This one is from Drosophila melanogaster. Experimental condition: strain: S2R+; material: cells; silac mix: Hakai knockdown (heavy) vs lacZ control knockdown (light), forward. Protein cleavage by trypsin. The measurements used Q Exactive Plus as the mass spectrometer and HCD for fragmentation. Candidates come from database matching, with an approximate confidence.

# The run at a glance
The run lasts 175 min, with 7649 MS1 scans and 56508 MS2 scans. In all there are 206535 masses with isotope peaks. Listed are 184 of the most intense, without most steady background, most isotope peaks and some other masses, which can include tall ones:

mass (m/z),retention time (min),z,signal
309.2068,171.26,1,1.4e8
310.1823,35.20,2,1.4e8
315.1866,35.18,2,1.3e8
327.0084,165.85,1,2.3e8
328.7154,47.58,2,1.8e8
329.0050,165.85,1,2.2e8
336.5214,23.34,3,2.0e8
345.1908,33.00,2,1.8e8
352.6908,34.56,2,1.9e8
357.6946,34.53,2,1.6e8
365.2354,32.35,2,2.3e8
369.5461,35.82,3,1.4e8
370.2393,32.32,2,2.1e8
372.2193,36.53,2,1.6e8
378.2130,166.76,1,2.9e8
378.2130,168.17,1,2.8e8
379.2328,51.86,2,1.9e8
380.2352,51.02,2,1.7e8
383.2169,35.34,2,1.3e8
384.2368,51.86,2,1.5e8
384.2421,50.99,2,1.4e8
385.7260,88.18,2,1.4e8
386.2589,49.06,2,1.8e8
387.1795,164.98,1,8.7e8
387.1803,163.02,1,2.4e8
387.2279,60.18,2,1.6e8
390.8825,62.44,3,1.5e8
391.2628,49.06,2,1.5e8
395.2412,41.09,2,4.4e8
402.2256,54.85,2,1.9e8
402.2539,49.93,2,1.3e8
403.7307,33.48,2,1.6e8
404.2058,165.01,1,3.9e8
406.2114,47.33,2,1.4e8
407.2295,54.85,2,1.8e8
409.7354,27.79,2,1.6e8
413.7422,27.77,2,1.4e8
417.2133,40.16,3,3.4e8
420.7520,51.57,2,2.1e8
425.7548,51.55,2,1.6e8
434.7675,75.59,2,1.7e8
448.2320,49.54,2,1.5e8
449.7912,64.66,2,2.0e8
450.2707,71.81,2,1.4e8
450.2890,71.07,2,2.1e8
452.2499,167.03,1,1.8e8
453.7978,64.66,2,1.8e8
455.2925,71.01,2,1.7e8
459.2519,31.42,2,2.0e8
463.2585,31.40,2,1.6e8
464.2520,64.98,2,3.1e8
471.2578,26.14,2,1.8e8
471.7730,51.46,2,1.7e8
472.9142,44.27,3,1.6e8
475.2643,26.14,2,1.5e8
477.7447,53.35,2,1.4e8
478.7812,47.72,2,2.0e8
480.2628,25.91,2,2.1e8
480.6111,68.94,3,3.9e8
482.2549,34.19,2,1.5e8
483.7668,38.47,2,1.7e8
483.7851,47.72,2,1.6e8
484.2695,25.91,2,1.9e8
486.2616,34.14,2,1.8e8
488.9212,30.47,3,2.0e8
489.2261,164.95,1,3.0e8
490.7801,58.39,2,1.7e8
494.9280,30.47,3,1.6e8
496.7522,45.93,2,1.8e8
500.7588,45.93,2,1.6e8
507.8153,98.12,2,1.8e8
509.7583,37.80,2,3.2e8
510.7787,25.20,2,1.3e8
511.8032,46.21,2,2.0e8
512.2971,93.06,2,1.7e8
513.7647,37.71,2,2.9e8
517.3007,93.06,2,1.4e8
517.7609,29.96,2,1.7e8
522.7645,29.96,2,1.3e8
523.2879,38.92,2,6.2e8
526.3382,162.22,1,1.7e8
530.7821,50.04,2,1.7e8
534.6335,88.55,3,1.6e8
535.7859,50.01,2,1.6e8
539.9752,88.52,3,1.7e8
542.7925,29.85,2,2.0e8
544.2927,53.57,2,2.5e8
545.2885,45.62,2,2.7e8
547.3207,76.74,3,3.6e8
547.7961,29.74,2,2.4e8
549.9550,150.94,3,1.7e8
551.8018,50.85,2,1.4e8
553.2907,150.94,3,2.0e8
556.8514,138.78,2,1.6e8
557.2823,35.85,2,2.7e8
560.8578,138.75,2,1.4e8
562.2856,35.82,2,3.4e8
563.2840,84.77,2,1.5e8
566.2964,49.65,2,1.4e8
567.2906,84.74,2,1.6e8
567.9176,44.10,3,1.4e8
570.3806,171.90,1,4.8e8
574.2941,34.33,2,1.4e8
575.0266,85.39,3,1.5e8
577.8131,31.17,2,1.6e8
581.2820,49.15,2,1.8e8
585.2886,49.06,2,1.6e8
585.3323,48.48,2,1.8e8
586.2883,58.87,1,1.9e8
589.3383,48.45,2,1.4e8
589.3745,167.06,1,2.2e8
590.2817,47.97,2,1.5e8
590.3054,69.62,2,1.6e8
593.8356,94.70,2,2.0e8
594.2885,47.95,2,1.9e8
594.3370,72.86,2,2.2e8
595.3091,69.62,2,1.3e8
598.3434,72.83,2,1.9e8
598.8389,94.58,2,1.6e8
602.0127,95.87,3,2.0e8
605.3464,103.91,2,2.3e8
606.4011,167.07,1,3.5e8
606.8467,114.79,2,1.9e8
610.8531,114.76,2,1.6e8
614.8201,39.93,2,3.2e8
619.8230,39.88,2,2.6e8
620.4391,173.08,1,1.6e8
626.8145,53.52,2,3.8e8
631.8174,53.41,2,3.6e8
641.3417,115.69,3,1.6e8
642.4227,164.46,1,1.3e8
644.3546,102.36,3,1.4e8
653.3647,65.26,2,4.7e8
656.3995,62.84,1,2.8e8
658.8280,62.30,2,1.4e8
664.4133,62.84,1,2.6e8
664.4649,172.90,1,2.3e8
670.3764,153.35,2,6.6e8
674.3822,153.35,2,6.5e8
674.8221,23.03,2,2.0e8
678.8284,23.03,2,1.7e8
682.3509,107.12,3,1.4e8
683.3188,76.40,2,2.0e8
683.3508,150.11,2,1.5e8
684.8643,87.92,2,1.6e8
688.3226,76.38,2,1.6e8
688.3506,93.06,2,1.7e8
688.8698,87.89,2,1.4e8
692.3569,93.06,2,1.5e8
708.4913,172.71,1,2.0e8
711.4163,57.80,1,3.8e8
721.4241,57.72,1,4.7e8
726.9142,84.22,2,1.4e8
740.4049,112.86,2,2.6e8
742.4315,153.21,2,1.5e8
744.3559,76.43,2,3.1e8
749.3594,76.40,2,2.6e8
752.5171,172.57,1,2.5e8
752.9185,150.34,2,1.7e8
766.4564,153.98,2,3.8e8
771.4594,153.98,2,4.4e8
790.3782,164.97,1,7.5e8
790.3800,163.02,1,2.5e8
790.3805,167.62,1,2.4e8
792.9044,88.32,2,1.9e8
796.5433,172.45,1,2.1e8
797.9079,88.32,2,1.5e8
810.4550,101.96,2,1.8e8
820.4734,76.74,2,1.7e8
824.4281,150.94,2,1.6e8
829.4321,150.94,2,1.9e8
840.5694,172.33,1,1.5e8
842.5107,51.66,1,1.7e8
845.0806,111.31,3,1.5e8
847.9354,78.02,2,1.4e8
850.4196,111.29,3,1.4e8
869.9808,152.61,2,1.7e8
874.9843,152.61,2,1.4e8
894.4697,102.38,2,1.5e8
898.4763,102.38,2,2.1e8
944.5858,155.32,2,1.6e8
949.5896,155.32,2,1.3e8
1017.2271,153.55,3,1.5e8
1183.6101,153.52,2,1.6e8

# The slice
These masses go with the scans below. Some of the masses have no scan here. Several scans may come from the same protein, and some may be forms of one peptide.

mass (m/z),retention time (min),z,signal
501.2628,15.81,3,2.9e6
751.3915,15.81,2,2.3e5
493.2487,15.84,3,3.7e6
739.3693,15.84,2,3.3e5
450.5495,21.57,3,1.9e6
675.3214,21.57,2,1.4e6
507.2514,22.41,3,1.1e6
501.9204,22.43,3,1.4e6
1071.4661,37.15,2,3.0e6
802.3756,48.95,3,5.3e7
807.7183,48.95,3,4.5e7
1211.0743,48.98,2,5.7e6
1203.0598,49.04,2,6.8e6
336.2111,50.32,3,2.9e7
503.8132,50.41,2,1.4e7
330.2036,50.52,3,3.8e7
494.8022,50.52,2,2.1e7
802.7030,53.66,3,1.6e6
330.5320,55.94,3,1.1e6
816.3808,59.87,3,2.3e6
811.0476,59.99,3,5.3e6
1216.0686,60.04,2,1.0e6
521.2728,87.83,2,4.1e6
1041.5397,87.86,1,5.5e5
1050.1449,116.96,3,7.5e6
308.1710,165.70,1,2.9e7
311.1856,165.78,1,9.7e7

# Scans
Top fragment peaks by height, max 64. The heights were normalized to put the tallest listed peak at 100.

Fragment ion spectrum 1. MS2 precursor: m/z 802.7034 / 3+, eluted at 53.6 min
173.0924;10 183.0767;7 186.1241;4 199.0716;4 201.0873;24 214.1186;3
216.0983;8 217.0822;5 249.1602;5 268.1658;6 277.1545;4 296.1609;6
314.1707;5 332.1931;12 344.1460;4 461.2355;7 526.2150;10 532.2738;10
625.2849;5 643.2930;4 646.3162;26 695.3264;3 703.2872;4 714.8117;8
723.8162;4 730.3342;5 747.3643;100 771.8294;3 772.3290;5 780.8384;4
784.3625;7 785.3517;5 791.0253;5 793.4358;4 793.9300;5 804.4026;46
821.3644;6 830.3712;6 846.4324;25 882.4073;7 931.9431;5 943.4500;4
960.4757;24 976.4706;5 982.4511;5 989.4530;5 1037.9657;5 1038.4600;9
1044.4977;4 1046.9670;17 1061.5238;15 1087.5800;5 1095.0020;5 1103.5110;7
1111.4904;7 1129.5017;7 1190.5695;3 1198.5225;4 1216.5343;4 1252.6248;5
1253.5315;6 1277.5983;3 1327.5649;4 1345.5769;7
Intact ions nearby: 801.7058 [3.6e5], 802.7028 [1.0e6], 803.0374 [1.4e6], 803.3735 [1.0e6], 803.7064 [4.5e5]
Top hit: EAIDDVNKN(deam)ESETNVTNAEGGAK
Certainty: 55%
Alternatives: EAIDDVN(deam)KNESETNVTNAEGGAK (confidence 40%)
Same sequence; the site is what is uncertain.
Fragment matches (top candidate): 332.1931: y4 | 461.2355: y5 | 532.2738: y6 | 646.3162: y7 | 747.3643: y8 | 846.4324: y9 | 960.4757: y10 | 1061.5238: y11 | 1190.5695: y12 | 1277.5983: y13 | 882.4073: y17 2+ | 931.9431: y18 2+ | 989.4530: y19 2+ | 1046.9670: y20 2+ | 1103.5110: y21 2+ | 201.0873: b2 | 314.1707: b3 | 643.2930: b6 | 1129.5017: b10 | 1216.5343: b11 | 1345.5769: b12 | 723.8162: b13 2+ | 780.8384: b14 2+ | 830.3712: b15 2+ | 1037.9657: b19 2+ | 730.3342: y8-NH3 | 943.4500: y10-NH3 | 1044.4977: y11-NH3 | 1038.4600: y20-NH3 2+ | 1095.0020: y21-NH3 2+ | 183.0767: b2-H2O | 296.1609: b3-H2O | 526.2150: b5-H2O | 625.2849: b6-H2O | 982.4511: b9-H2O | 1111.4904: b10-H2O | 1198.5225: b11-H2O | 1327.5649: b12-H2O | 714.8117: b13-H2O 2+ | 771.8294: b14-H2O 2+ | 772.3290: b14-NH3 2+ | 821.3644: b15-H2O 2+ | 173.0924: a2 | 186.1241: int(VN-CO) | 199.0716: int(ES-H2O) | 214.1186: int(VN) | 216.0983: int(TN) | 217.0822: int(ES) | 344.1460: int(IDD)

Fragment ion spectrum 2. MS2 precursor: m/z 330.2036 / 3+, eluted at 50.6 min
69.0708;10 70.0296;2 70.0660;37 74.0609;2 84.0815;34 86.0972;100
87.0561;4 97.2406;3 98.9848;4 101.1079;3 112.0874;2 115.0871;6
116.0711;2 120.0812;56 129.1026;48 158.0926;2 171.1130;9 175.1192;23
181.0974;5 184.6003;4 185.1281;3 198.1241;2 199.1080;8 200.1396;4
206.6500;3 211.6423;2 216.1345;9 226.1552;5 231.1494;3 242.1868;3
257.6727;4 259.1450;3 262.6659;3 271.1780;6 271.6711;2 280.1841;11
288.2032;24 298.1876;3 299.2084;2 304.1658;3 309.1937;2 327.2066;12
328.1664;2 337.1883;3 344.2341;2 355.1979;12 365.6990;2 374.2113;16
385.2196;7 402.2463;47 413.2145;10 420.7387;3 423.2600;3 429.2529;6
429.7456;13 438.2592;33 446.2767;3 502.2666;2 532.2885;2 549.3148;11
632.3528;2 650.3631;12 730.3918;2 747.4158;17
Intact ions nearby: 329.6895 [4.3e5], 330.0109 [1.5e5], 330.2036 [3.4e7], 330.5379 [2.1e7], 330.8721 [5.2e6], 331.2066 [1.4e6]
Top hit: IKPTFNIR
Certainty: 99%
Fragment matches: 175.1192: y1 | 288.2032: y2 | 402.2463: y3 | 549.3148: y4 | 650.3631: y5 | 747.4158: y6 | 374.2113: y6 2+ | 438.2592: y7 2+ | 242.1868: b2 | 158.0926: y1-NH3 | 271.1780: y2-NH3 | 385.2196: y3-NH3 | 532.2885: y4-NH3 | 632.3528: y5-H2O | 730.3918: y6-NH3 | 365.6990: y6-NH3 2+ | 429.2529: y7-H2O 2+ | 429.7456: y7-NH3 2+ | 423.2600: b4-NH3 | 211.6423: b4-H2O 2+ | 171.1130: int(PT-CO) | 181.0974: int(PT-H2O) | 199.1080: int(PT) | 226.1552: int(KP) | 70.0660: imm. P | 74.0609: imm. T | 84.0815: imm. K-NH3 | 86.0972: imm. L/I | 87.0561: imm. N | 101.1079: imm. K | 112.0874: imm. R-NH3 | 120.0812: imm. F

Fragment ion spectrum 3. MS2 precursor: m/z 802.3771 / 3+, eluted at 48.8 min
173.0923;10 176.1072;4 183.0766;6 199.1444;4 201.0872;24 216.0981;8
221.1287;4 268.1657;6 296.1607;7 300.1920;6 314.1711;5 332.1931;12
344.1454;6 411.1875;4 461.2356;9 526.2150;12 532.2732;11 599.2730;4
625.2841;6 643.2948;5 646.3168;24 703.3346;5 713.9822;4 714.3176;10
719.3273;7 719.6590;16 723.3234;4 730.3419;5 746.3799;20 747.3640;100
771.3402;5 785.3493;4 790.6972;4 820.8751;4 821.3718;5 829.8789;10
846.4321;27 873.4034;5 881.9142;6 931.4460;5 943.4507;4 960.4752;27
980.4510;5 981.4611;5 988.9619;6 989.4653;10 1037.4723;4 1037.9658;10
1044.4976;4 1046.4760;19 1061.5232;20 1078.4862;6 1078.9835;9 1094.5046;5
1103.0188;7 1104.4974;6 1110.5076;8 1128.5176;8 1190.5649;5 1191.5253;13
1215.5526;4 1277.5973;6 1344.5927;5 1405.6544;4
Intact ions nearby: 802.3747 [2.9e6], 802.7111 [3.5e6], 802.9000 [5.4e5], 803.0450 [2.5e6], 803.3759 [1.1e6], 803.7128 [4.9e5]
Top hit: EAIDDVNKNESETNVTNAEGGAK
Certainty: 99%
Fragment matches: 332.1931: y4 | 461.2356: y5 | 532.2732: y6 | 646.3168: y7 | 747.3640: y8 | 846.4321: y9 | 960.4752: y10 | 1061.5232: y11 | 1190.5649: y12 | 1277.5973: y13 | 881.9142: y17 2+ | 931.4460: y18 2+ | 988.9619: y19 2+ | 1046.4760: y20 2+ | 1103.0188: y21 2+ | 201.0872: b2 | 314.1711: b3 | 643.2948: b6 | 1128.5176: b10 | 1215.5526: b11 | 1344.5927: b12 | 723.3234: b13 2+ | 829.8789: b15 2+ | 1037.4723: b19 2+ | 730.3419: y8-NH3 | 943.4507: y10-NH3 | 1044.4976: y11-NH3 | 873.4034: y17-NH3 2+ | 980.4510: y19-NH3 2+ | 1037.9658: y20-NH3 2+ | 183.0766: b2-H2O | 296.1607: b3-H2O | 411.1875: b4-H2O | 526.2150: b5-H2O | 625.2841: b6-H2O | 981.4611: b9-H2O | 1110.5076: b10-H2O | 599.2730: b11-H2O 2+ | 714.3176: b13-H2O 2+ | 771.3402: b14-H2O 2+ | 820.8751: b15-H2O 2+ | 821.3718: b15-NH3 2+ | 173.0923: a2 | 216.0981: int(TN) | 344.1454: int(IDD) | 989.4653: y19 2+ isotope

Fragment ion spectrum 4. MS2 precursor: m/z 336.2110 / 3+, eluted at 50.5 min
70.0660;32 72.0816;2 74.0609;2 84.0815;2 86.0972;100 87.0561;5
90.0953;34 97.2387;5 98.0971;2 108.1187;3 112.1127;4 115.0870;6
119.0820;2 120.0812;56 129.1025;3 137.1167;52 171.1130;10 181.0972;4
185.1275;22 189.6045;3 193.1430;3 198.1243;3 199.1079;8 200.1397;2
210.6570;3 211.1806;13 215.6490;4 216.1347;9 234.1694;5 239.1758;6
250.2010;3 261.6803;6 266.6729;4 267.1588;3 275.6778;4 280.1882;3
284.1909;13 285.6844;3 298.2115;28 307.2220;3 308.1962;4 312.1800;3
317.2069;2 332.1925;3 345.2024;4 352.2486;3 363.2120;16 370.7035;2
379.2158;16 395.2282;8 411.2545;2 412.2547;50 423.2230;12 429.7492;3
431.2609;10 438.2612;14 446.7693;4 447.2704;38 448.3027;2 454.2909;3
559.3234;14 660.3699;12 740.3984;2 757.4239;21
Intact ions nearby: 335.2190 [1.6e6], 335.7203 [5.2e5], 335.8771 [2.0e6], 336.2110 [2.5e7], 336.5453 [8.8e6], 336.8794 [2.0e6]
Top hit: IK(+8)PTFNIR(+10)
Certainty: 99%
Fragment matches: 185.1275: y1 | 298.2115: y2 | 412.2547: y3 | 559.3234: y4 | 660.3699: y5 | 757.4239: y6 | 379.2158: y6 2+ | 447.2704: y7 2+ | 250.2010: b2 | 448.3027: b4 | 395.2282: y3-NH3 | 740.3984: y6-NH3 | 370.7035: y6-NH3 2+ | 438.2612: y7-H2O 2+ | 215.6490: b4-H2O 2+ | 171.1130: int(PT-CO) | 181.0972: int(PT-H2O) | 199.1079: int(PT) | 234.1694: int(K(+8)P) | 70.0660: imm. P | 74.0609: imm. T | 86.0972: imm. L/I | 87.0561: imm. N | 120.0812: imm. F

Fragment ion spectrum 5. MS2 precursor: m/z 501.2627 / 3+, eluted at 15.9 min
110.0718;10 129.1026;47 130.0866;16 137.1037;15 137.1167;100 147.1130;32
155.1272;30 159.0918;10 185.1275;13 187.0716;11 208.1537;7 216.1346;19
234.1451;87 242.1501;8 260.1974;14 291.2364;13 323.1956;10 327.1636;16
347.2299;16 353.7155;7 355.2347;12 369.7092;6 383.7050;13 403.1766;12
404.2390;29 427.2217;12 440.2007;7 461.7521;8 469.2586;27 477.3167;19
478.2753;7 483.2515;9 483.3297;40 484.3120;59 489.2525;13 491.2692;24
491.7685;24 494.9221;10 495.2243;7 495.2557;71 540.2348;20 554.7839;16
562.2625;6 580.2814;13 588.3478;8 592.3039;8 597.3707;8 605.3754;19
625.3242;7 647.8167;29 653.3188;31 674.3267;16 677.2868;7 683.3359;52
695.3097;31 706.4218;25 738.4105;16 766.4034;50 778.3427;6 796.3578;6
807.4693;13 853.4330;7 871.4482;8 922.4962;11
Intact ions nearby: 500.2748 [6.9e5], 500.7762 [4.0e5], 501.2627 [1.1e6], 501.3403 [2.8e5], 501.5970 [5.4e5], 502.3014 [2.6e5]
Top hit: K(+8)AGEGEDTTQWK(+8)K(+8)
Certainty: 99%
Fragment matches: 155.1272: y1 | 291.2364: y2 | 477.3167: y3 | 605.3754: y4 | 706.4218: y5 | 353.7155: y5 2+ | 807.4693: y6 | 404.2390: y6 2+ | 922.4962: y7 | 461.7521: y7 2+ | 554.7839: y9 2+ | 647.8167: y11 2+ | 683.3359: y12 2+ | 208.1537: b2 | 580.2814: b6 | 695.3097: b7 | 796.3578: b8 | 674.3267: b12 2+ | 137.1167: y1-H2O | 588.3478: y4-NH3 | 778.3427: b8-H2O | 440.2007: b9-H2O 2+ | 495.2557: p-H2O 3+ | 159.0918: imm. W

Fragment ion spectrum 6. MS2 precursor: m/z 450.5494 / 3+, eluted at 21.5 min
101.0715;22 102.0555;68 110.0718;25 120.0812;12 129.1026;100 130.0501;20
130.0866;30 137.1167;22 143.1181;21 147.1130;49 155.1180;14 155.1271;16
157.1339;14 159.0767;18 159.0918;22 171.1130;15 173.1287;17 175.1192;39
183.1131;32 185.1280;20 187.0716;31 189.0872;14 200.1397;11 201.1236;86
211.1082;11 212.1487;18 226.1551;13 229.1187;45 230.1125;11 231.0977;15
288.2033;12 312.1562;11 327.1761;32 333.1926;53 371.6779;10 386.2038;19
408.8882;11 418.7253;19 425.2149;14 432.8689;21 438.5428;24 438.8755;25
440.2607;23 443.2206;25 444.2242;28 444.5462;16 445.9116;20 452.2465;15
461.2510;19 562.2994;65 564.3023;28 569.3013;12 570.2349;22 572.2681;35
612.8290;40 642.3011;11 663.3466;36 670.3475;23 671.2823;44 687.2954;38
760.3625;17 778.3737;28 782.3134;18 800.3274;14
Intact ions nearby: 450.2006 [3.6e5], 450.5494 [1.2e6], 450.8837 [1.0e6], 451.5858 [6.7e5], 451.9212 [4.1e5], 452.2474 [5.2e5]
Top hit: KAGEGEDTTQWK
Certainty: 99%
Fragment matches: 147.1130: y1 | 333.1926: y2 | 461.2510: y3 | 562.2994: y4 | 663.3466: y5 | 778.3737: y6 | 200.1397: b2 | 386.2038: b4 | 443.2206: b5 | 572.2681: b6 | 687.2954: b7 | 129.1026: y1-H2O | 130.0866: y1-NH3 | 444.2242: y3-NH3 | 760.3625: y6-H2O | 183.1131: b2-NH3 | 425.2149: b5-H2O | 444.5462: p-H2O 3+ | 101.0715: imm. Q | 102.0555: imm. E | 159.0918: imm. W

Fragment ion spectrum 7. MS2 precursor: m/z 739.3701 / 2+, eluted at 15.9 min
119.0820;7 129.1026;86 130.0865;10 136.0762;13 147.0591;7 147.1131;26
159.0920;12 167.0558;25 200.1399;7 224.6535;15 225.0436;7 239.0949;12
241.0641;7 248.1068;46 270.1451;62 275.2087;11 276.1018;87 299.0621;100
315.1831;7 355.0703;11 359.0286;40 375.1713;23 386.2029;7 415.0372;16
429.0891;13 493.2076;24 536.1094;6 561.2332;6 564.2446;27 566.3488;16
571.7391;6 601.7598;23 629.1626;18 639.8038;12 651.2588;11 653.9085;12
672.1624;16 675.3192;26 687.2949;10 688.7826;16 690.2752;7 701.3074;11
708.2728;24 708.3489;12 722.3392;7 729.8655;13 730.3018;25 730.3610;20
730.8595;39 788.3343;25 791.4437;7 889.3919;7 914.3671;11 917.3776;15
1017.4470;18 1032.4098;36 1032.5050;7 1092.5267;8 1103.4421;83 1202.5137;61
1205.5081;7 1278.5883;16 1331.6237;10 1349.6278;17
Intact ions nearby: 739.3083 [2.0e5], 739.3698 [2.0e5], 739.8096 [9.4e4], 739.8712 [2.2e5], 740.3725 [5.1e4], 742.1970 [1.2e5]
Compared with scan 6, this peptide measures about 128.10 Da heavier. The peaks in common include scan 6's b2, b4, b7 and y1. Shifted by that mass: scan 6's y5 to 791.4437 (y6 here).
Top hit: KAGEGEDTTQWKK
Certainty: 99%
Fragment matches: 147.1131: y1 | 275.2087: y2 | 791.4437: y6 | 1092.5267: y9 | 1278.5883: y11 | 639.8038: y11 2+ | 1349.6278: y12 | 675.3192: y12 2+ | 200.1399: b2 | 386.2029: b4 | 687.2949: b7 | 788.3343: b8 | 889.3919: b9 | 1017.4470: b10 | 1331.6237: b12 | 129.1026: y1-H2O | 130.0865: y1-NH3 | 730.3610: p-H2O 2+ | 730.8595: p-NH3 2+ | 159.0920: imm. W

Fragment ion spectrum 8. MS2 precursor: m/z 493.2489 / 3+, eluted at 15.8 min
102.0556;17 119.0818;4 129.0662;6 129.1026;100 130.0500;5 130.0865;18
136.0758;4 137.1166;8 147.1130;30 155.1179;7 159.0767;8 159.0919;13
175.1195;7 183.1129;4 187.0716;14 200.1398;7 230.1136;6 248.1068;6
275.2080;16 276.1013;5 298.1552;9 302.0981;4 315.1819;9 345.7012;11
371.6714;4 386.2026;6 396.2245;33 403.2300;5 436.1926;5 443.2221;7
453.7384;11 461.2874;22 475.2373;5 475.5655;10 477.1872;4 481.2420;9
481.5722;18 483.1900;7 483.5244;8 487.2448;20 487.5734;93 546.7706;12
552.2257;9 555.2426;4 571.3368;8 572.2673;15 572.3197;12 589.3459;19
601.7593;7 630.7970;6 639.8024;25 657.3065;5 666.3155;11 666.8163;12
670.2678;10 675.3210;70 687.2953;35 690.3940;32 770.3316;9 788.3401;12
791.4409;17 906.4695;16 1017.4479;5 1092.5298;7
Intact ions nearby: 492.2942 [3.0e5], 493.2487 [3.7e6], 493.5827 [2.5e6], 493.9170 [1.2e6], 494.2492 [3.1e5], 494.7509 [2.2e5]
Same neutral mass as scan 7, at another charge and at about the same time. Shared peaks include scan 7's b8, b10, y1, y2, y6, y9, y11 2+ and y12 2+.
Top hit: KAGEGEDTTQWKK
Certainty: 99%
Fragment matches: 147.1130: y1 | 275.2080: y2 | 461.2874: y3 | 589.3459: y4 | 690.3940: y5 | 345.7012: y5 2+ | 791.4409: y6 | 396.2245: y6 2+ | 906.4695: y7 | 453.7384: y7 2+ | 1092.5298: y9 | 546.7706: y9 2+ | 639.8024: y11 2+ | 675.3210: y12 2+ | 200.1398: b2 | 386.2026: b4 | 443.2221: b5 | 572.2673: b6 | 687.2953: b7 | 788.3401: b8 | 1017.4479: b10 | 666.3155: b12 2+ | 129.1026: y1-H2O | 130.0865: y1-NH3 | 571.3368: y4-H2O | 572.3197: y4-NH3 | 630.7970: y11-H2O 2+ | 183.1129: b2-NH3 | 555.2426: b6-NH3 | 670.2678: b7-NH3 | 770.3316: b8-H2O | 436.1926: b9-H2O 2+ | 657.3065: b12-H2O 2+ | 487.2448: p-H2O 3+ | 487.5734: p-NH3 3+ | 129.0662: int(AG) | 159.0767: int(GE-CO) | 187.0716: int(GE) | 230.1136: int(TQ) | 302.0981: int(GED) | 315.1819: int(WK) | 102.0556: imm. E | 159.0919: imm. W | 666.8163: b12 2+ isotope

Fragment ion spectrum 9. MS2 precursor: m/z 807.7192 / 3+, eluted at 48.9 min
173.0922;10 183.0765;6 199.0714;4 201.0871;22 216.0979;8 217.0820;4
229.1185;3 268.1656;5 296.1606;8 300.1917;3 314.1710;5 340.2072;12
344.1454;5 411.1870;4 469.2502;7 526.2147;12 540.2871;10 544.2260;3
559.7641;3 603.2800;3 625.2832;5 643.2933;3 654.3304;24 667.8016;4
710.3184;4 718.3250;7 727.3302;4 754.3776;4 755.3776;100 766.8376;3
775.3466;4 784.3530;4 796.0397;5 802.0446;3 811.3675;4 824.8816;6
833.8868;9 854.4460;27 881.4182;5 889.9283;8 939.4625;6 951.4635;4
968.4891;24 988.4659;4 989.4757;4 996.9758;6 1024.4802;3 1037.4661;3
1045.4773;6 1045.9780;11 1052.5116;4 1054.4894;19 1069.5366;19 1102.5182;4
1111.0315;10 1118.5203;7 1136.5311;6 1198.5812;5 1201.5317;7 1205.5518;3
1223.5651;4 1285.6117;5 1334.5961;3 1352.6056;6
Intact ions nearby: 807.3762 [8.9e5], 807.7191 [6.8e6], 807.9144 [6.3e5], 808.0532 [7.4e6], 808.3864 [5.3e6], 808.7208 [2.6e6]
Against scan 3, the neutral mass is about 16.03 Da heavier. Recurring here: scan 3's b2, b3 and b6. Moved by the same mass, divided by the ion's charge: that scan's y17 2+ to 889.9283, y18 2+ to 939.4625, y19 2+ to 996.9758, y20 2+ to 1054.4894, y21 2+ to 1111.0315.
Top hit: EAIDDVNK(+8)NESETNVTNAEGGAK(+8)
Certainty: 99%
Fragment matches: 340.2072: y4 | 469.2502: y5 | 540.2871: y6 | 654.3304: y7 | 755.3776: y8 | 854.4460: y9 | 968.4891: y10 | 1069.5366: y11 | 1198.5812: y12 | 1285.6117: y13 | 889.9283: y17 2+ | 939.4625: y18 2+ | 996.9758: y19 2+ | 1054.4894: y20 2+ | 1111.0315: y21 2+ | 201.0871: b2 | 314.1710: b3 | 544.2260: b5 | 643.2933: b6 | 1136.5311: b10 | 1223.5651: b11 | 1352.6056: b12 | 727.3302: b13 2+ | 784.3530: b14 2+ | 833.8868: b15 2+ | 951.4635: y10-NH3 | 1052.5116: y11-NH3 | 881.4182: y17-NH3 2+ | 988.4659: y19-NH3 2+ | 1045.4773: y20-H2O 2+ | 1045.9780: y20-NH3 2+ | 1102.5182: y21-NH3 2+ | 183.0765: b2-H2O | 296.1606: b3-H2O | 411.1870: b4-H2O | 526.2147: b5-H2O | 625.2832: b6-H2O | 989.4757: b9-H2O | 1118.5203: b10-H2O | 559.7641: b10-H2O 2+ | 1205.5518: b11-H2O | 603.2800: b11-H2O 2+ | 1334.5961: b12-H2O | 667.8016: b12-H2O 2+ | 718.3250: b13-H2O 2+ | 775.3466: b14-H2O 2+ | 824.8816: b15-H2O 2+ | 173.0922: a2 | 802.0446: p-NH3 3+ | 199.0714: int(ES-H2O) | 216.0979: int(TN) | 217.0820: int(ES) | 229.1185: int(ID) | 344.1454: int(IDD)

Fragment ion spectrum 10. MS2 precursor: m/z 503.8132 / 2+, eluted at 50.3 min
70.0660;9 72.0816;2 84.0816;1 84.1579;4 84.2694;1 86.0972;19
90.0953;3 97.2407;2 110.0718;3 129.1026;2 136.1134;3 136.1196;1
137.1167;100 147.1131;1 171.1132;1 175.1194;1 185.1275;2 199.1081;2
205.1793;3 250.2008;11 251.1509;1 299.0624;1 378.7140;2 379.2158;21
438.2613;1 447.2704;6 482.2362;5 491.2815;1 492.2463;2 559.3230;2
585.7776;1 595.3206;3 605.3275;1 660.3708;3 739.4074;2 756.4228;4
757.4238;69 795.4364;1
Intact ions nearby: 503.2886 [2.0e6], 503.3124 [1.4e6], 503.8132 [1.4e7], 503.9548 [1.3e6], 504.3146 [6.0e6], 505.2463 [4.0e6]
The same neutral mass as scan 4, in a different charge state and at about the same time. Shared peaks include that scan's b2, y1, y4, y5, y6, y6 2+ and y7 2+.
Top hit: IK(+8)PTFNIR(+10)
Certainty: 99%
Fragment matches: 185.1275: y1 | 559.3230: y4 | 660.3708: y5 | 757.4238: y6 | 379.2158: y6 2+ | 447.2704: y7 2+ | 250.2008: b2 | 739.4074: y6-H2O | 438.2613: y7-H2O 2+ | 171.1132: int(PT-CO) | 199.1081: int(PT) | 70.0660: imm. P | 86.0972: imm. L/I

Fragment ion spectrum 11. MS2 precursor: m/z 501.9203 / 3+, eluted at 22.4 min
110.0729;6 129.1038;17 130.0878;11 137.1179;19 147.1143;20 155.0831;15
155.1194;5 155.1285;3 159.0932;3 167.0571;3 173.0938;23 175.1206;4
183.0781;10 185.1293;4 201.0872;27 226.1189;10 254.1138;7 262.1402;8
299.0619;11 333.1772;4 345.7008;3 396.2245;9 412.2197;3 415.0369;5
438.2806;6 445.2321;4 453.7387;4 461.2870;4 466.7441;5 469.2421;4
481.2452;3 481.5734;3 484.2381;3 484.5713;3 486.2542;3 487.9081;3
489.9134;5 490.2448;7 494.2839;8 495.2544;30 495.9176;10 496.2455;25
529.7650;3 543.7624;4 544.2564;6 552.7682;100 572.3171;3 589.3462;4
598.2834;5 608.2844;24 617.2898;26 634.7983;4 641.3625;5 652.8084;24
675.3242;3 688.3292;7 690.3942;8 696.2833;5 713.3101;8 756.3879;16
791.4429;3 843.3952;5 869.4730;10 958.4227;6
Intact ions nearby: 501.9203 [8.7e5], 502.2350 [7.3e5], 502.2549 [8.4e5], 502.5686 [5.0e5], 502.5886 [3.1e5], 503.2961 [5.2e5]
Top hit: no peptide assigned

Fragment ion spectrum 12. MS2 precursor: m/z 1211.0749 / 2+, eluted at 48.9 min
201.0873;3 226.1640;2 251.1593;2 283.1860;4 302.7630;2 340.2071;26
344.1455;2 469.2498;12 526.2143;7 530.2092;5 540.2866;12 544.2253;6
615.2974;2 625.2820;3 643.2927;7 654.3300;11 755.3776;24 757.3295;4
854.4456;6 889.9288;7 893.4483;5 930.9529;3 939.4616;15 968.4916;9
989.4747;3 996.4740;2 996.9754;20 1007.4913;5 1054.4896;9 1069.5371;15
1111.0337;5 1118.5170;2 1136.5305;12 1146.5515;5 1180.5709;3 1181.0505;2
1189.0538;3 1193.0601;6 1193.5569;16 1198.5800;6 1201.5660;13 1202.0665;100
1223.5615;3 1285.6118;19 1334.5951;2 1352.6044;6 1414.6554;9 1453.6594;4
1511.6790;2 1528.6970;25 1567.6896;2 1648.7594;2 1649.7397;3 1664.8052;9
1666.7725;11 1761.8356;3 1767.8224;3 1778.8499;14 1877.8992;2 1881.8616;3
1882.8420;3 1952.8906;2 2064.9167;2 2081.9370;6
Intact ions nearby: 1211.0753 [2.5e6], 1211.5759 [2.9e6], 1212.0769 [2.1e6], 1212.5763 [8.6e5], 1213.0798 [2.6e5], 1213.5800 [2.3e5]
The same neutral mass as scan 9, at another charge and at about the same time. The peaks in common include that scan's y11, y12, y13, y17 2+, y18 2+, y19 2+, y20 2+ and y21 2+.
Top hit: EAIDDVNK(+8)NESETNVTNAEGGAK(+8)
Certainty: 99%
Fragment matches: 226.1640: y2 | 283.1860: y3 | 340.2071: y4 | 469.2498: y5 | 540.2866: y6 | 654.3300: y7 | 755.3776: y8 | 854.4456: y9 | 968.4916: y10 | 1069.5371: y11 | 1198.5800: y12 | 1285.6118: y13 | 1414.6554: y14 | 1528.6970: y15 | 1664.8052: y16 | 1778.8499: y17 | 889.9288: y17 2+ | 939.4616: y18 2+ | 996.9754: y19 2+ | 1054.4896: y20 2+ | 1111.0337: y21 2+ | 1146.5515: y22 2+ | 201.0873: b2 | 544.2253: b5 | 643.2927: b6 | 757.3295: b7 | 893.4483: b8 | 1007.4913: b9 | 1136.5305: b10 | 1223.5615: b11 | 1352.6044: b12 | 1453.6594: b13 | 1567.6896: b14 | 1666.7725: b15 | 1767.8224: b16 | 1881.8616: b17 | 1952.8906: b18 | 2081.9370: b19 | 1180.5709: y12-H2O | 1511.6790: y15-NH3 | 1761.8356: y17-NH3 | 930.9529: y18-NH3 2+ | 526.2143: b5-H2O | 625.2820: b6-H2O | 989.4747: b9-H2O | 1118.5170: b10-H2O | 1334.5951: b12-H2O | 1648.7594: b15-H2O | 1649.7397: b15-NH3 | 2064.9167: b19-NH3 | 615.2974: a6 | 1202.0665: p-H2O 2+ | 251.1593: int(NK(+8)) | 344.1455: int(IDD)

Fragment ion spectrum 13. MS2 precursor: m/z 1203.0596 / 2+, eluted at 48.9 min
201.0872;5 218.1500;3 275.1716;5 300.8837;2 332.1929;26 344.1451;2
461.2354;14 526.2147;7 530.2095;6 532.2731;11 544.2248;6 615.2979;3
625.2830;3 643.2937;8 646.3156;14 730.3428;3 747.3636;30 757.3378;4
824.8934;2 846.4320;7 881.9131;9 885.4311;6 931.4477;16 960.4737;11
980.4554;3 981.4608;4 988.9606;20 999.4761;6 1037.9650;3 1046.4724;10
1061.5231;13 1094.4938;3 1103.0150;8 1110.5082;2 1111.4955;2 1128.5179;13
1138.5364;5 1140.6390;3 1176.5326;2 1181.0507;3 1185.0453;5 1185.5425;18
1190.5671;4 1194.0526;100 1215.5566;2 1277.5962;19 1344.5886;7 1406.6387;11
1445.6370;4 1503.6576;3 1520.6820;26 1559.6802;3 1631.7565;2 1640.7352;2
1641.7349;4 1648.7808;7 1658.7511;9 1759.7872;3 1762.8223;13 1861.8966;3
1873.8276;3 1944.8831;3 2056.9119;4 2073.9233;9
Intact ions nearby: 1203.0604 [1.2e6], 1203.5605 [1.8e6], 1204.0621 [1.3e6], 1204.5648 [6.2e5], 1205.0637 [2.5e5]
The same neutral mass as scan 3, in a different charge state and at about the same time. Recurring here: that scan's y11, y12, y13, y17 2+, y18 2+, y19 2+, y20 2+ and y21 2+.
Top hit: EAIDDVNKNESETNVTNAEGGAK
Certainty: 99%
Fragment matches: 218.1500: y2 | 275.1716: y3 | 332.1929: y4 | 461.2354: y5 | 532.2731: y6 | 646.3156: y7 | 747.3636: y8 | 846.4320: y9 | 960.4737: y10 | 1061.5231: y11 | 1190.5671: y12 | 1277.5962: y13 | 1406.6387: y14 | 1520.6820: y15 | 1648.7808: y16 | 824.8934: y16 2+ | 1762.8223: y17 | 881.9131: y17 2+ | 1861.8966: y18 | 931.4477: y18 2+ | 988.9606: y19 2+ | 1046.4724: y20 2+ | 1103.0150: y21 2+ | 1138.5364: y22 2+ | 201.0872: b2 | 544.2248: b5 | 643.2937: b6 | 757.3378: b7 | 885.4311: b8 | 999.4761: b9 | 1128.5179: b10 | 1215.5566: b11 | 1344.5886: b12 | 1445.6370: b13 | 1559.6802: b14 | 1658.7511: b15 | 1759.7872: b16 | 1873.8276: b17 | 1944.8831: b18 | 2073.9233: b19 | 1094.4938: b21 2+ | 730.3428: y8-NH3 | 1503.6576: y15-NH3 | 1631.7565: y16-NH3 | 980.4554: y19-NH3 2+ | 1037.9650: y20-NH3 2+ | 526.2147: b5-H2O | 625.2830: b6-H2O | 981.4608: b9-H2O | 1110.5082: b10-H2O | 1111.4955: b10-NH3 | 1640.7352: b15-H2O | 1641.7349: b15-NH3 | 2056.9119: b19-NH3 | 615.2979: a6 | 1194.0526: p-H2O 2+ | 344.1451: int(IDD)

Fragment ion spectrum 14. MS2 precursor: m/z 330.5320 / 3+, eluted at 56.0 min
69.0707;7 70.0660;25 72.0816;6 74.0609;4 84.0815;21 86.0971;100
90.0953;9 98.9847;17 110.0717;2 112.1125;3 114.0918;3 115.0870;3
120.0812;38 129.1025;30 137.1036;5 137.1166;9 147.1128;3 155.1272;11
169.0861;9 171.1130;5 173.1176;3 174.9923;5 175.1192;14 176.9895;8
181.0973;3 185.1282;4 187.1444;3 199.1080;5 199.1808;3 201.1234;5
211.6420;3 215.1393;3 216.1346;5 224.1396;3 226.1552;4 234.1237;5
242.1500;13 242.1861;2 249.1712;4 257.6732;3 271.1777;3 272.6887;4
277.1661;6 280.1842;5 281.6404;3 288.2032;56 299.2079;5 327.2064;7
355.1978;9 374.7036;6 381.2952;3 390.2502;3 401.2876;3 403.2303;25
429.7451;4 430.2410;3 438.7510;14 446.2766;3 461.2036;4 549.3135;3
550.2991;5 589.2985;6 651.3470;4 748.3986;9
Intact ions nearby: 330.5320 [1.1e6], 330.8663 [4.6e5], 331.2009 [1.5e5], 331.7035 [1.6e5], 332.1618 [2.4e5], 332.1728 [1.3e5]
Relative to scan 2, the neutral mass is about 0.99 Da heavier. The peaks in common include that scan's b2, y1 and y2. Shifted by that mass, divided by the ion's charge: that scan's y3 to 403.2303, y4 to 550.2991, y5 to 651.3470, y6 to 748.3986, y6 2+ to 374.7036.
Top hit: IKPTFN(deam)IR
Certainty: 99%
Fragment matches: 175.1192: y1 | 288.2032: y2 | 403.2303: y3 | 550.2991: y4 | 651.3470: y5 | 748.3986: y6 | 374.7036: y6 2+ | 438.7510: y7 2+ | 242.1861: b2 | 271.1777: y2-NH3 | 429.7451: y7-H2O 2+ | 430.2410: y7-NH3 2+ | 211.6420: b4-H2O 2+ | 171.1130: int(PT-CO) | 181.0973: int(PT-H2O) | 199.1080: int(PT) | 226.1552: int(KP) | 461.2036: int(PTFN(deam)) | 70.0660: imm. P | 74.0609: imm. T | 84.0815: imm. K-NH3 | 86.0971: imm. L/I | 120.0812: imm. F

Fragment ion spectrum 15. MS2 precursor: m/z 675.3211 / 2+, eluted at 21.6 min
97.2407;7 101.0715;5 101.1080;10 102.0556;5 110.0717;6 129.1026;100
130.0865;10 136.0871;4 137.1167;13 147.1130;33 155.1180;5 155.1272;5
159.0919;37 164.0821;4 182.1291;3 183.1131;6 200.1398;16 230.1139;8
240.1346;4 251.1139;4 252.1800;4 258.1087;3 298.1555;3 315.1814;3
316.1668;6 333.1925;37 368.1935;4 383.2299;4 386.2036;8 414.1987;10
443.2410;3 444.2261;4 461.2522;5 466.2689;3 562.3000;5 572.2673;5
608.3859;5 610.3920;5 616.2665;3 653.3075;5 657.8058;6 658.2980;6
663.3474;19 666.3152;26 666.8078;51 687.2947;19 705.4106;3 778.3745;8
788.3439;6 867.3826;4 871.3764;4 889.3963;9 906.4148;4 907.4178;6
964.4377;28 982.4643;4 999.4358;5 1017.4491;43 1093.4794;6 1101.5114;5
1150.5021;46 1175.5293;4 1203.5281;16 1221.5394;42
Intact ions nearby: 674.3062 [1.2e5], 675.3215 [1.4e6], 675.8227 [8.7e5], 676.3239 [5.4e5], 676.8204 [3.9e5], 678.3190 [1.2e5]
The same neutral mass as scan 6, in a different charge state and at about the same time. Shared peaks include scan 6's b6, b7, y1, y2, y3, y4, y5 and y6.
Top hit: KAGEGEDTTQWK
Certainty: 99%
Fragment matches: 147.1130: y1 | 333.1925: y2 | 461.2522: y3 | 562.3000: y4 | 663.3474: y5 | 778.3745: y6 | 907.4178: y7 | 964.4377: y8 | 1093.4794: y9 | 1150.5021: y10 | 1221.5394: y11 | 200.1398: b2 | 386.2036: b4 | 572.2673: b6 | 687.2947: b7 | 788.3439: b8 | 889.3963: b9 | 1017.4491: b10 | 1203.5281: b11 | 129.1026: y1-H2O | 130.0865: y1-NH3 | 315.1814: y2-H2O | 316.1668: y2-NH3 | 443.2410: y3-H2O | 444.2261: y3-NH3 | 182.1291: b2-H2O | 183.1131: b2-NH3 | 240.1346: b3-NH3 | 368.1935: b4-H2O | 871.3764: b9-H2O | 999.4358: b10-H2O | 101.1080: a1 | 1175.5293: a11 | 666.3152: p-H2O 2+ | 666.8078: p-NH3 2+ | 230.1139: int(TQ) | 258.1087: int(AGE) | 101.0715: imm. Q | 102.0556: imm. E | 159.0919: imm. W

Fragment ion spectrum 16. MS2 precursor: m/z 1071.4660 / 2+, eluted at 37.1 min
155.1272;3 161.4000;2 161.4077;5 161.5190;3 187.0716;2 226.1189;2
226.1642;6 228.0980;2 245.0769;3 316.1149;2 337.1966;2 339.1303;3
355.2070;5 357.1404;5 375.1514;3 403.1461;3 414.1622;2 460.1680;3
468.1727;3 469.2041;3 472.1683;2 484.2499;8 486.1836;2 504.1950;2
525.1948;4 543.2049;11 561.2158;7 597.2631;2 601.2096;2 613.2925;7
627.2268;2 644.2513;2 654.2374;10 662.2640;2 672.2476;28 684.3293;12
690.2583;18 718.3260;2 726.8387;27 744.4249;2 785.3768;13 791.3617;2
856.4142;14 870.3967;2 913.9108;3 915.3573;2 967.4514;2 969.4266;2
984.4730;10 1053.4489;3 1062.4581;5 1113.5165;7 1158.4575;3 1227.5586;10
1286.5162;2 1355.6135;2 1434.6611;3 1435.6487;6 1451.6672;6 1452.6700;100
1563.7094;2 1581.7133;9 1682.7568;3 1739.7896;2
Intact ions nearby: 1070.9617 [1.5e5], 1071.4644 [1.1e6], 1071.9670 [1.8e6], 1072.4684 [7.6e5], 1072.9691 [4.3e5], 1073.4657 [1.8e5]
Top hit: ADESGTEPQNEQATAEEEAK(+8)
Certainty: 99%
Fragment matches: 155.1272: y1 | 226.1642: y2 | 355.2070: y3 | 484.2499: y4 | 613.2925: y5 | 684.3293: y6 | 785.3768: y7 | 856.4142: y8 | 984.4730: y9 | 1113.5165: y10 | 1227.5586: y11 | 1355.6135: y12 | 1452.6700: y13 | 726.8387: y13 2+ | 1581.7133: y14 | 791.3617: y14 2+ | 1682.7568: y15 | 1739.7896: y16 | 870.3967: y16 2+ | 913.9108: y17 2+ | 187.0716: b2 | 316.1149: b3 | 403.1461: b4 | 460.1680: b5 | 561.2158: b6 | 690.2583: b7 | 1158.4575: b11 | 1286.5162: b12 | 337.1966: y3-H2O | 967.4514: y9-NH3 | 1434.6611: y13-H2O | 1435.6487: y13-NH3 | 718.3260: y13-NH3 2+ | 1563.7094: y14-H2O | 969.4266: y18-H2O 2+ | 543.2049: b6-H2O | 672.2476: b7-H2O | 375.1514: a4 | 662.2640: a7 | 1062.4581: p-H2O 2+ | 226.1189: int(PQ) | 245.0769: int(DE) | 469.2041: int(EPQN) | 597.2631: int(PQNEQ)

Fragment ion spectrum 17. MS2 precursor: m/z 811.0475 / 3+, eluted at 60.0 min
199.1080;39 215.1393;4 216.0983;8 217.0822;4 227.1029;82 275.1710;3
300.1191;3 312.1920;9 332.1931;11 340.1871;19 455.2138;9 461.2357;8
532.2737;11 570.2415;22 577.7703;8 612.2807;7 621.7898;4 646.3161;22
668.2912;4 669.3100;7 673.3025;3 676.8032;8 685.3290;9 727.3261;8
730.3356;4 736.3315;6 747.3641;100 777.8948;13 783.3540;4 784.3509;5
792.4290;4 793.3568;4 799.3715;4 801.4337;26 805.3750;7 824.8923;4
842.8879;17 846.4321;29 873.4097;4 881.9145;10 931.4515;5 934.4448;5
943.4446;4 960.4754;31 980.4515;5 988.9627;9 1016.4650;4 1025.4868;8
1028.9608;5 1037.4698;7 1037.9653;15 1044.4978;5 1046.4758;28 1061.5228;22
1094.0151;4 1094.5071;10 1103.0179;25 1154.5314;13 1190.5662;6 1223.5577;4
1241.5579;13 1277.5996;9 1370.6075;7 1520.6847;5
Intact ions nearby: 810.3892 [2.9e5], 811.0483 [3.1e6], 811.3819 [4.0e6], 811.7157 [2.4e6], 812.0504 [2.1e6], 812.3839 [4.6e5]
Against scan 3, the neutral mass is about 26.01 Da heavier. Recurring here: scan 3's y11, y12, y13, y17 2+, y18 2+, y19 2+, y20 2+ and y21 2+. Moved by the same mass: that scan's b2 to 227.1029, b3 to 340.1871, b6 to 669.3100, b10 to 1154.5314, b11 to 1241.5579.
Top hit: (+26)-EAIDDVNKNESETNVTNAEGGAK
Certainty: 90%
Fragment matches: 275.1710: y3 | 332.1931: y4 | 461.2357: y5 | 532.2737: y6 | 646.3161: y7 | 747.3641: y8 | 846.4321: y9 | 960.4754: y10 | 1061.5228: y11 | 1190.5662: y12 | 1277.5996: y13 | 1520.6847: y15 | 824.8923: y16 2+ | 881.9145: y17 2+ | 931.4515: y18 2+ | 988.9627: y19 2+ | 1046.4758: y20 2+ | 1103.0179: y21 2+ | 227.1029: b2 | 340.1871: b3 | 455.2138: b4 | 570.2415: b5 | 669.3100: b6 | 783.3540: b7 | 1025.4868: b9 | 1154.5314: b10 | 577.7703: b10 2+ | 1241.5579: b11 | 1370.6075: b12 | 736.3315: b13 2+ | 793.3568: b14 2+ | 842.8879: b15 2+ | 730.3356: y8-NH3 | 943.4446: y10-NH3 | 1044.4978: y11-NH3 | 873.4097: y17-NH3 2+ | 980.4515: y19-NH3 2+ | 1037.4698: y20-H2O 2+ | 1037.9653: y20-NH3 2+ | 1094.0151: y21-H2O 2+ | 1094.5071: y21-NH3 2+ | 1223.5577: b11-H2O | 612.2807: b11-H2O 2+ | 676.8032: b12-H2O 2+ | 727.3261: b13-H2O 2+ | 784.3509: b14-H2O 2+ | 199.1080: a2 | 312.1920: a3 | 805.3750: p-NH3 3+ | 216.0983: int(TN) | 217.0822: int(ES)

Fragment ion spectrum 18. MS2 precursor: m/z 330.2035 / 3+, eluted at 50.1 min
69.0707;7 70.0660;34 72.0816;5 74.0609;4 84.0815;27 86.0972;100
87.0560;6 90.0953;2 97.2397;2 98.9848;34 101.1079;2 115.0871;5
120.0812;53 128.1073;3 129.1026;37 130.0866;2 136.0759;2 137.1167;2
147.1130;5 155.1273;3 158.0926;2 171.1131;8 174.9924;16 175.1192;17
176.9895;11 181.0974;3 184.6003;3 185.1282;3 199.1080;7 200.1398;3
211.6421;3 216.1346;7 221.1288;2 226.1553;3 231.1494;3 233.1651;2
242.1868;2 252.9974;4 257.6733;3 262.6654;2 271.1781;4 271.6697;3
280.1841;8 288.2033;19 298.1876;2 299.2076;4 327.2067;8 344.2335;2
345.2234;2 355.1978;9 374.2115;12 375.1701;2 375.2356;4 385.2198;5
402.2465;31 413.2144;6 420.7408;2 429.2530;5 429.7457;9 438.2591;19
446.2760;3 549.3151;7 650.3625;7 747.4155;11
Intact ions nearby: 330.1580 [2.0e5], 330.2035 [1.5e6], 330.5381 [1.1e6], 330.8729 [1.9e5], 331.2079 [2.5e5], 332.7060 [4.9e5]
Same precursor as scan 2 and at about the same time. The peaks in common include that scan's y1, y2, y3, y4, y5, y6, y6 2+ and y7 2+.
Top hit: IKPTFNIR
Certainty: 99%
Fragment matches: 175.1192: y1 | 288.2033: y2 | 402.2465: y3 | 549.3151: y4 | 650.3625: y5 | 747.4155: y6 | 374.2115: y6 2+ | 438.2591: y7 2+ | 242.1868: b2 | 158.0926: y1-NH3 | 271.1781: y2-NH3 | 385.2198: y3-NH3 | 429.2530: y7-H2O 2+ | 429.7457: y7-NH3 2+ | 211.6421: b4-H2O 2+ | 171.1131: int(PT-CO) | 181.0974: int(PT-H2O) | 199.1080: int(PT) | 226.1553: int(KP) | 70.0660: imm. P | 74.0609: imm. T | 84.0815: imm. K-NH3 | 86.0972: imm. L/I | 87.0560: imm. N | 101.1079: imm. K | 120.0812: imm. F

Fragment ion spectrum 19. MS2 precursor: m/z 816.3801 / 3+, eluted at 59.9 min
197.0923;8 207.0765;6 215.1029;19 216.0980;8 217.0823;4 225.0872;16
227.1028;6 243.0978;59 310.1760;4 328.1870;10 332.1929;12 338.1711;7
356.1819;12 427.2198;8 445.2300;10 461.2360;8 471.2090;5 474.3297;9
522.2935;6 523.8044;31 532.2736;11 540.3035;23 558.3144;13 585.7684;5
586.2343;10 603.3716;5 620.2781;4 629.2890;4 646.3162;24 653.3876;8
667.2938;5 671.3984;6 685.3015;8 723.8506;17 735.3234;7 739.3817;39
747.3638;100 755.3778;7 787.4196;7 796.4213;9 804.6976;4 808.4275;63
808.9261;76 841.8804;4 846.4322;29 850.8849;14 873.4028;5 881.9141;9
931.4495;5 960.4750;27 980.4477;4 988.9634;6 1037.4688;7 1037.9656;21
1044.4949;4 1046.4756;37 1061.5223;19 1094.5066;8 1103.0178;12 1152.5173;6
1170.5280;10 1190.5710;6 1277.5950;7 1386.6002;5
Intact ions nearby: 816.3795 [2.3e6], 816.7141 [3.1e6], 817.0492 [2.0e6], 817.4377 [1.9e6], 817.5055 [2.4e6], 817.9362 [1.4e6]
Relative to scan 3, this peptide measures about 42.01 Da heavier. Recurring here: that scan's y11, y12, y13, y17 2+, y18 2+, y19 2+, y20 2+ and y21 2+. Shifted by that mass: that scan's b2 to 243.0978, b3 to 356.1819, b6 to 685.3015, b10 to 1170.5280, b12 to 1386.6002.
Top hit: (ac)-EAIDDVNKNESETNVTNAEGGAK
Certainty: 60%
Fragment matches: 332.1929: y4 | 461.2360: y5 | 532.2736: y6 | 646.3162: y7 | 747.3638: y8 | 846.4322: y9 | 960.4750: y10 | 1061.5223: y11 | 1190.5710: y12 | 1277.5950: y13 | 881.9141: y17 2+ | 931.4495: y18 2+ | 988.9634: y19 2+ | 1046.4756: y20 2+ | 1103.0178: y21 2+ | 243.0978: b2 | 356.1819: b3 | 471.2090: b4 | 586.2343: b5 | 685.3015: b6 | 1170.5280: b10 | 585.7684: b10 2+ | 629.2890: b11 2+ | 1386.6002: b12 | 850.8849: b15 2+ | 1044.4949: y11-NH3 | 873.4028: y17-NH3 2+ | 980.4477: y19-NH3 2+ | 1037.4688: y20-H2O 2+ | 1037.9656: y20-NH3 2+ | 1094.5066: y21-NH3 2+ | 225.0872: b2-H2O | 338.1711: b3-H2O | 667.2938: b6-H2O | 1152.5173: b10-H2O | 620.2781: b11-H2O 2+ | 735.3234: b13-H2O 2+ | 841.8804: b15-H2O 2+ | 215.1029: a2 | 328.1870: a3 | 216.0980: int(TN) | 217.0823: int(ES)

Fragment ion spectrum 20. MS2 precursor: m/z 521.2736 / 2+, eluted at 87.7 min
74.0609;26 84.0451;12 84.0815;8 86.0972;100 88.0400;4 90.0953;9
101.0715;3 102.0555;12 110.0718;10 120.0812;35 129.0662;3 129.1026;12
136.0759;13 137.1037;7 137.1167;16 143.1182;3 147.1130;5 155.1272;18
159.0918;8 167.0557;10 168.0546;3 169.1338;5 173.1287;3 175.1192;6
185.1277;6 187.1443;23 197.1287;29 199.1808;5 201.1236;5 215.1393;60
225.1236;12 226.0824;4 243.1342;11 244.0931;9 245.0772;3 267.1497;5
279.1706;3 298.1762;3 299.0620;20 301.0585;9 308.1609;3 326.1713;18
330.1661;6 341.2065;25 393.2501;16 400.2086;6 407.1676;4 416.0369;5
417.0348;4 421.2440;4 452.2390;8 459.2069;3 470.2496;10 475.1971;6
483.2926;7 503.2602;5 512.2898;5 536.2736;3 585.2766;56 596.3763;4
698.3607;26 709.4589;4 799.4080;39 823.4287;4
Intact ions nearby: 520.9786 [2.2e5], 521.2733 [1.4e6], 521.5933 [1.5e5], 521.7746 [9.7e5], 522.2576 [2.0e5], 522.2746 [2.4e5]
Top hit: ELTLDEWK(+8)
Certainty: 99%
Fragment matches: 155.1272: y1 | 341.2065: y2 | 470.2496: y3 | 585.2766: y4 | 698.3607: y5 | 799.4080: y6 | 400.2086: y6 2+ | 243.1342: b2 | 137.1167: y1-H2O | 452.2390: y3-H2O | 225.1236: b2-H2O | 326.1713: b3-H2O | 102.0555: a1 | 215.1393: a2 | 245.0772: int(DE) | 330.1661: int(TLD) | 459.2069: int(TLDE) | 74.0609: imm. T | 84.0451: imm. E-H2O | 86.0972: imm. L/I | 88.0400: imm. D | 159.0918: imm. W

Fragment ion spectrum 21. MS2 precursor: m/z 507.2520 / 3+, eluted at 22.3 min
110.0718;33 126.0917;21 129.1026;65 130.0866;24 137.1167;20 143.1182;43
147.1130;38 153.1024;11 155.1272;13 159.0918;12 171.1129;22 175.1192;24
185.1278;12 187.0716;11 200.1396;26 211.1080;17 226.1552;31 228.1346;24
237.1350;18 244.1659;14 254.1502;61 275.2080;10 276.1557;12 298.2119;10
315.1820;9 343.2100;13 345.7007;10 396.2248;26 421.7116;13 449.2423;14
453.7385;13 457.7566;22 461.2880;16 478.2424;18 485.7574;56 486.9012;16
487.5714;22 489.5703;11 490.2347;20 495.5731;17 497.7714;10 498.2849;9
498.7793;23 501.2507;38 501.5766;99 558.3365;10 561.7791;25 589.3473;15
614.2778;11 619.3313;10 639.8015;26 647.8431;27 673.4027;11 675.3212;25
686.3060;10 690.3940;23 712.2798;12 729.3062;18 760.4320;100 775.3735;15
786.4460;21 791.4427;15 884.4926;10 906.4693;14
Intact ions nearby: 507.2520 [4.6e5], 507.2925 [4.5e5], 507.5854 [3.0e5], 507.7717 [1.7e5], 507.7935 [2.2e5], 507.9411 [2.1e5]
Compared with scan 7, this peptide measures about 42.01 Da heavier. The peaks in common include that scan's y1, y2, y6, y11 2+ and y12 2+. Shifted by that mass: scan 7's b7 to 729.3062.
Top hit: (ac)-KAGEGEDTTQWKK
Certainty: 90%
Fragment matches: 147.1130: y1 | 275.2080: y2 | 461.2880: y3 | 589.3473: y4 | 690.3940: y5 | 345.7007: y5 2+ | 791.4427: y6 | 396.2248: y6 2+ | 906.4693: y7 | 453.7385: y7 2+ | 639.8015: y11 2+ | 675.3212: y12 2+ | 171.1129: b1 | 614.2778: b6 | 729.3062: b7 | 129.1026: y1-H2O | 130.0866: y1-NH3 | 712.2798: b7-NH3 | 143.1182: a1 | 501.2507: p-H2O 3+ | 501.5766: p-NH3 3+ | 159.0918: imm. W

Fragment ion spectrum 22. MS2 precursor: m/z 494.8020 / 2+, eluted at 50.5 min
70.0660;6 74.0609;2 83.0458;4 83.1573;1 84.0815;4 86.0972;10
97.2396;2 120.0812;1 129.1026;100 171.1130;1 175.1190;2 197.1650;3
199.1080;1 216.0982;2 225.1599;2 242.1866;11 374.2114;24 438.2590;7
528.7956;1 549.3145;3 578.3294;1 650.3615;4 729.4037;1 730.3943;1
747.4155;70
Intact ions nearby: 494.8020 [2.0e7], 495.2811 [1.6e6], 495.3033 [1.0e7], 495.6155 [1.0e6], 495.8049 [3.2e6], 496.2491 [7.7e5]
The same neutral mass as scan 2, at another charge and at about the same time. Recurring here: that scan's b2, y1, y4, y5, y6, y6 2+ and y7 2+.
Top hit: IKPTFNIR
Certainty: 99%
Fragment matches: 175.1190: y1 | 549.3145: y4 | 650.3615: y5 | 747.4155: y6 | 374.2114: y6 2+ | 438.2590: y7 2+ | 242.1866: b2 | 729.4037: y6-H2O | 730.3943: y6-NH3 | 225.1599: b2-NH3 | 171.1130: int(PT-CO) | 199.1080: int(PT) | 70.0660: imm. P | 74.0609: imm. T | 84.0815: imm. K-NH3 | 86.0972: imm. L/I | 120.0812: imm. F

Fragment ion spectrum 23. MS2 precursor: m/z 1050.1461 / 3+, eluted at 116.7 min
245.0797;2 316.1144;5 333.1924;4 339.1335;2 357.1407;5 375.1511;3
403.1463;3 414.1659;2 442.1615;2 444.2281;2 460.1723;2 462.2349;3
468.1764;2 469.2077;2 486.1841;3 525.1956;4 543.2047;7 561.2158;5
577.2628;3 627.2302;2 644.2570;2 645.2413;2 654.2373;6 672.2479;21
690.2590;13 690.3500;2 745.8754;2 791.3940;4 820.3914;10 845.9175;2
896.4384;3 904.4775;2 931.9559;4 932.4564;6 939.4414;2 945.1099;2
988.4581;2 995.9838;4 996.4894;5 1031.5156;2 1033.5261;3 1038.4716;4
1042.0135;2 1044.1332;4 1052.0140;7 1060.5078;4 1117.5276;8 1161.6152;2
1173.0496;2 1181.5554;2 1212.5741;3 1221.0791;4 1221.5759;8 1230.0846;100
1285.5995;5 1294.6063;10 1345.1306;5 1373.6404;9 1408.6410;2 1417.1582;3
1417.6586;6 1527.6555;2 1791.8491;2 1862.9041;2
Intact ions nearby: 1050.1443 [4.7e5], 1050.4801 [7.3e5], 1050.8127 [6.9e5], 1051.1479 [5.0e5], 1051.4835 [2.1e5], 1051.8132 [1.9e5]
Against scan 16, this peptide measures about 1006.50 Da heavier. Recurring here: that scan's b3, b4, b5, b6 and b7. Shifted by that mass, divided by the ion's charge: scan 16's y1 to 1161.6152 (y9 here), y8 to 1862.9041 (y16 here), y13 2+ to 1230.0846 (y21 2+ here), y14 2+ to 1294.6063 (y22 2+ here), y16 2+ to 1373.6404 (y24 2+ here).
Top hit: ADESGTEPQNEQATAEEEAKELTLDEWK
Certainty: 99%
Fragment matches: 333.1924: y2 | 462.2349: y3 | 577.2628: y4 | 690.3500: y5 | 791.3940: y6 | 904.4775: y7 | 1033.5261: y8 | 1161.6152: y9 | 745.8754: y12 2+ | 845.9175: y14 2+ | 896.4384: y15 2+ | 1862.9041: y16 | 931.9559: y16 2+ | 995.9838: y17 2+ | 1060.5078: y18 2+ | 1117.5276: y19 2+ | 1181.5554: y20 2+ | 1230.0846: y21 2+ | 1294.6063: y22 2+ | 1345.1306: y23 2+ | 1373.6404: y24 2+ | 1417.1582: y25 2+ | 945.1099: y25 3+ | 316.1144: b3 | 403.1463: b4 | 460.1723: b5 | 561.2158: b6 | 690.2590: b7 | 444.2281: y3-H2O | 1173.0496: y20-NH3 2+ | 1221.0791: y21-H2O 2+ | 1221.5759: y21-NH3 2+ | 1285.5995: y22-H2O 2+ | 442.1615: b5-H2O | 543.2047: b6-H2O | 672.2479: b7-H2O | 375.1511: a4 | 1044.1332: p-H2O 3+ | 245.0797: int(DE) | 469.2077: int(EPQN) | 932.4564: y16 2+ isotope | 996.4894: y17 2+ isotope | 1417.6586: y25 2+ isotope

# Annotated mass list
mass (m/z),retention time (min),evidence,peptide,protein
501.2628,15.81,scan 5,K(+8)AGEGEDTTQWK(+8)K(+8),vig
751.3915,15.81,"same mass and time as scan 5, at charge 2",K(+8)AGEGEDTTQWK(+8)K(+8),vig
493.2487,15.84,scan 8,KAGEGEDTTQWKK,vig
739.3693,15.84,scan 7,KAGEGEDTTQWKK,vig
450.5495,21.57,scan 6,KAGEGEDTTQWK,vig
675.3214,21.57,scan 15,KAGEGEDTTQWK,vig
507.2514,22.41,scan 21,(ac)-KAGEGEDTTQWKK,vig
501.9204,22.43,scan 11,unknown,-
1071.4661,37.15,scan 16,ADESGTEPQNEQATAEEEAK(+8),vig
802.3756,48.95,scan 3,EAIDDVNKNESETNVTNAEGGAK,vig
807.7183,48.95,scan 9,EAIDDVNK(+8)NESETNVTNAEGGAK(+8),vig
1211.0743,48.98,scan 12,EAIDDVNK(+8)NESETNVTNAEGGAK(+8),vig
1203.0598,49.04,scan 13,EAIDDVNKNESETNVTNAEGGAK,vig
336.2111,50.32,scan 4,IK(+8)PTFNIR(+10),vig
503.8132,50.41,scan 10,IK(+8)PTFNIR(+10),vig
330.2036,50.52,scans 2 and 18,IKPTFNIR,vig
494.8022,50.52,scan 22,IKPTFNIR,vig
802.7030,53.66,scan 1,EAIDDVNKN(deam)ESETNVTNAEGGAK (site uncertain),vig
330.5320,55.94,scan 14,IKPTFN(deam)IR,vig
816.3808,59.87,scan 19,(ac)-EAIDDVNKNESETNVTNAEGGAK (uncertain),"vig, if the peptide is right"
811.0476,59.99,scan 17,(+26)-EAIDDVNKNESETNVTNAEGGAK,vig
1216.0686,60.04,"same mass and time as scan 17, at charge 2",(+26)-EAIDDVNKNESETNVTNAEGGAK,vig
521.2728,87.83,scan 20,ELTLDEWK(+8),vig
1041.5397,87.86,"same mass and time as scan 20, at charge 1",ELTLDEWK(+8),vig
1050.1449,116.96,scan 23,ADESGTEPQNEQATAEEEAKELTLDEWK,vig
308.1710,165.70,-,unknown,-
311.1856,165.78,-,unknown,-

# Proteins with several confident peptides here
- Scans 1, 2, 3, 4, 5, 6, 7, 8, 9, 10, 12, 13, 14, 15, 16, 17, 18, 20, 21, 22 and 23: 7 peptides of LD07162p (vig, Q9V426). These scans cover residues 251-301 and 308-328 of its 490 residues. Scan 19 may belong here too.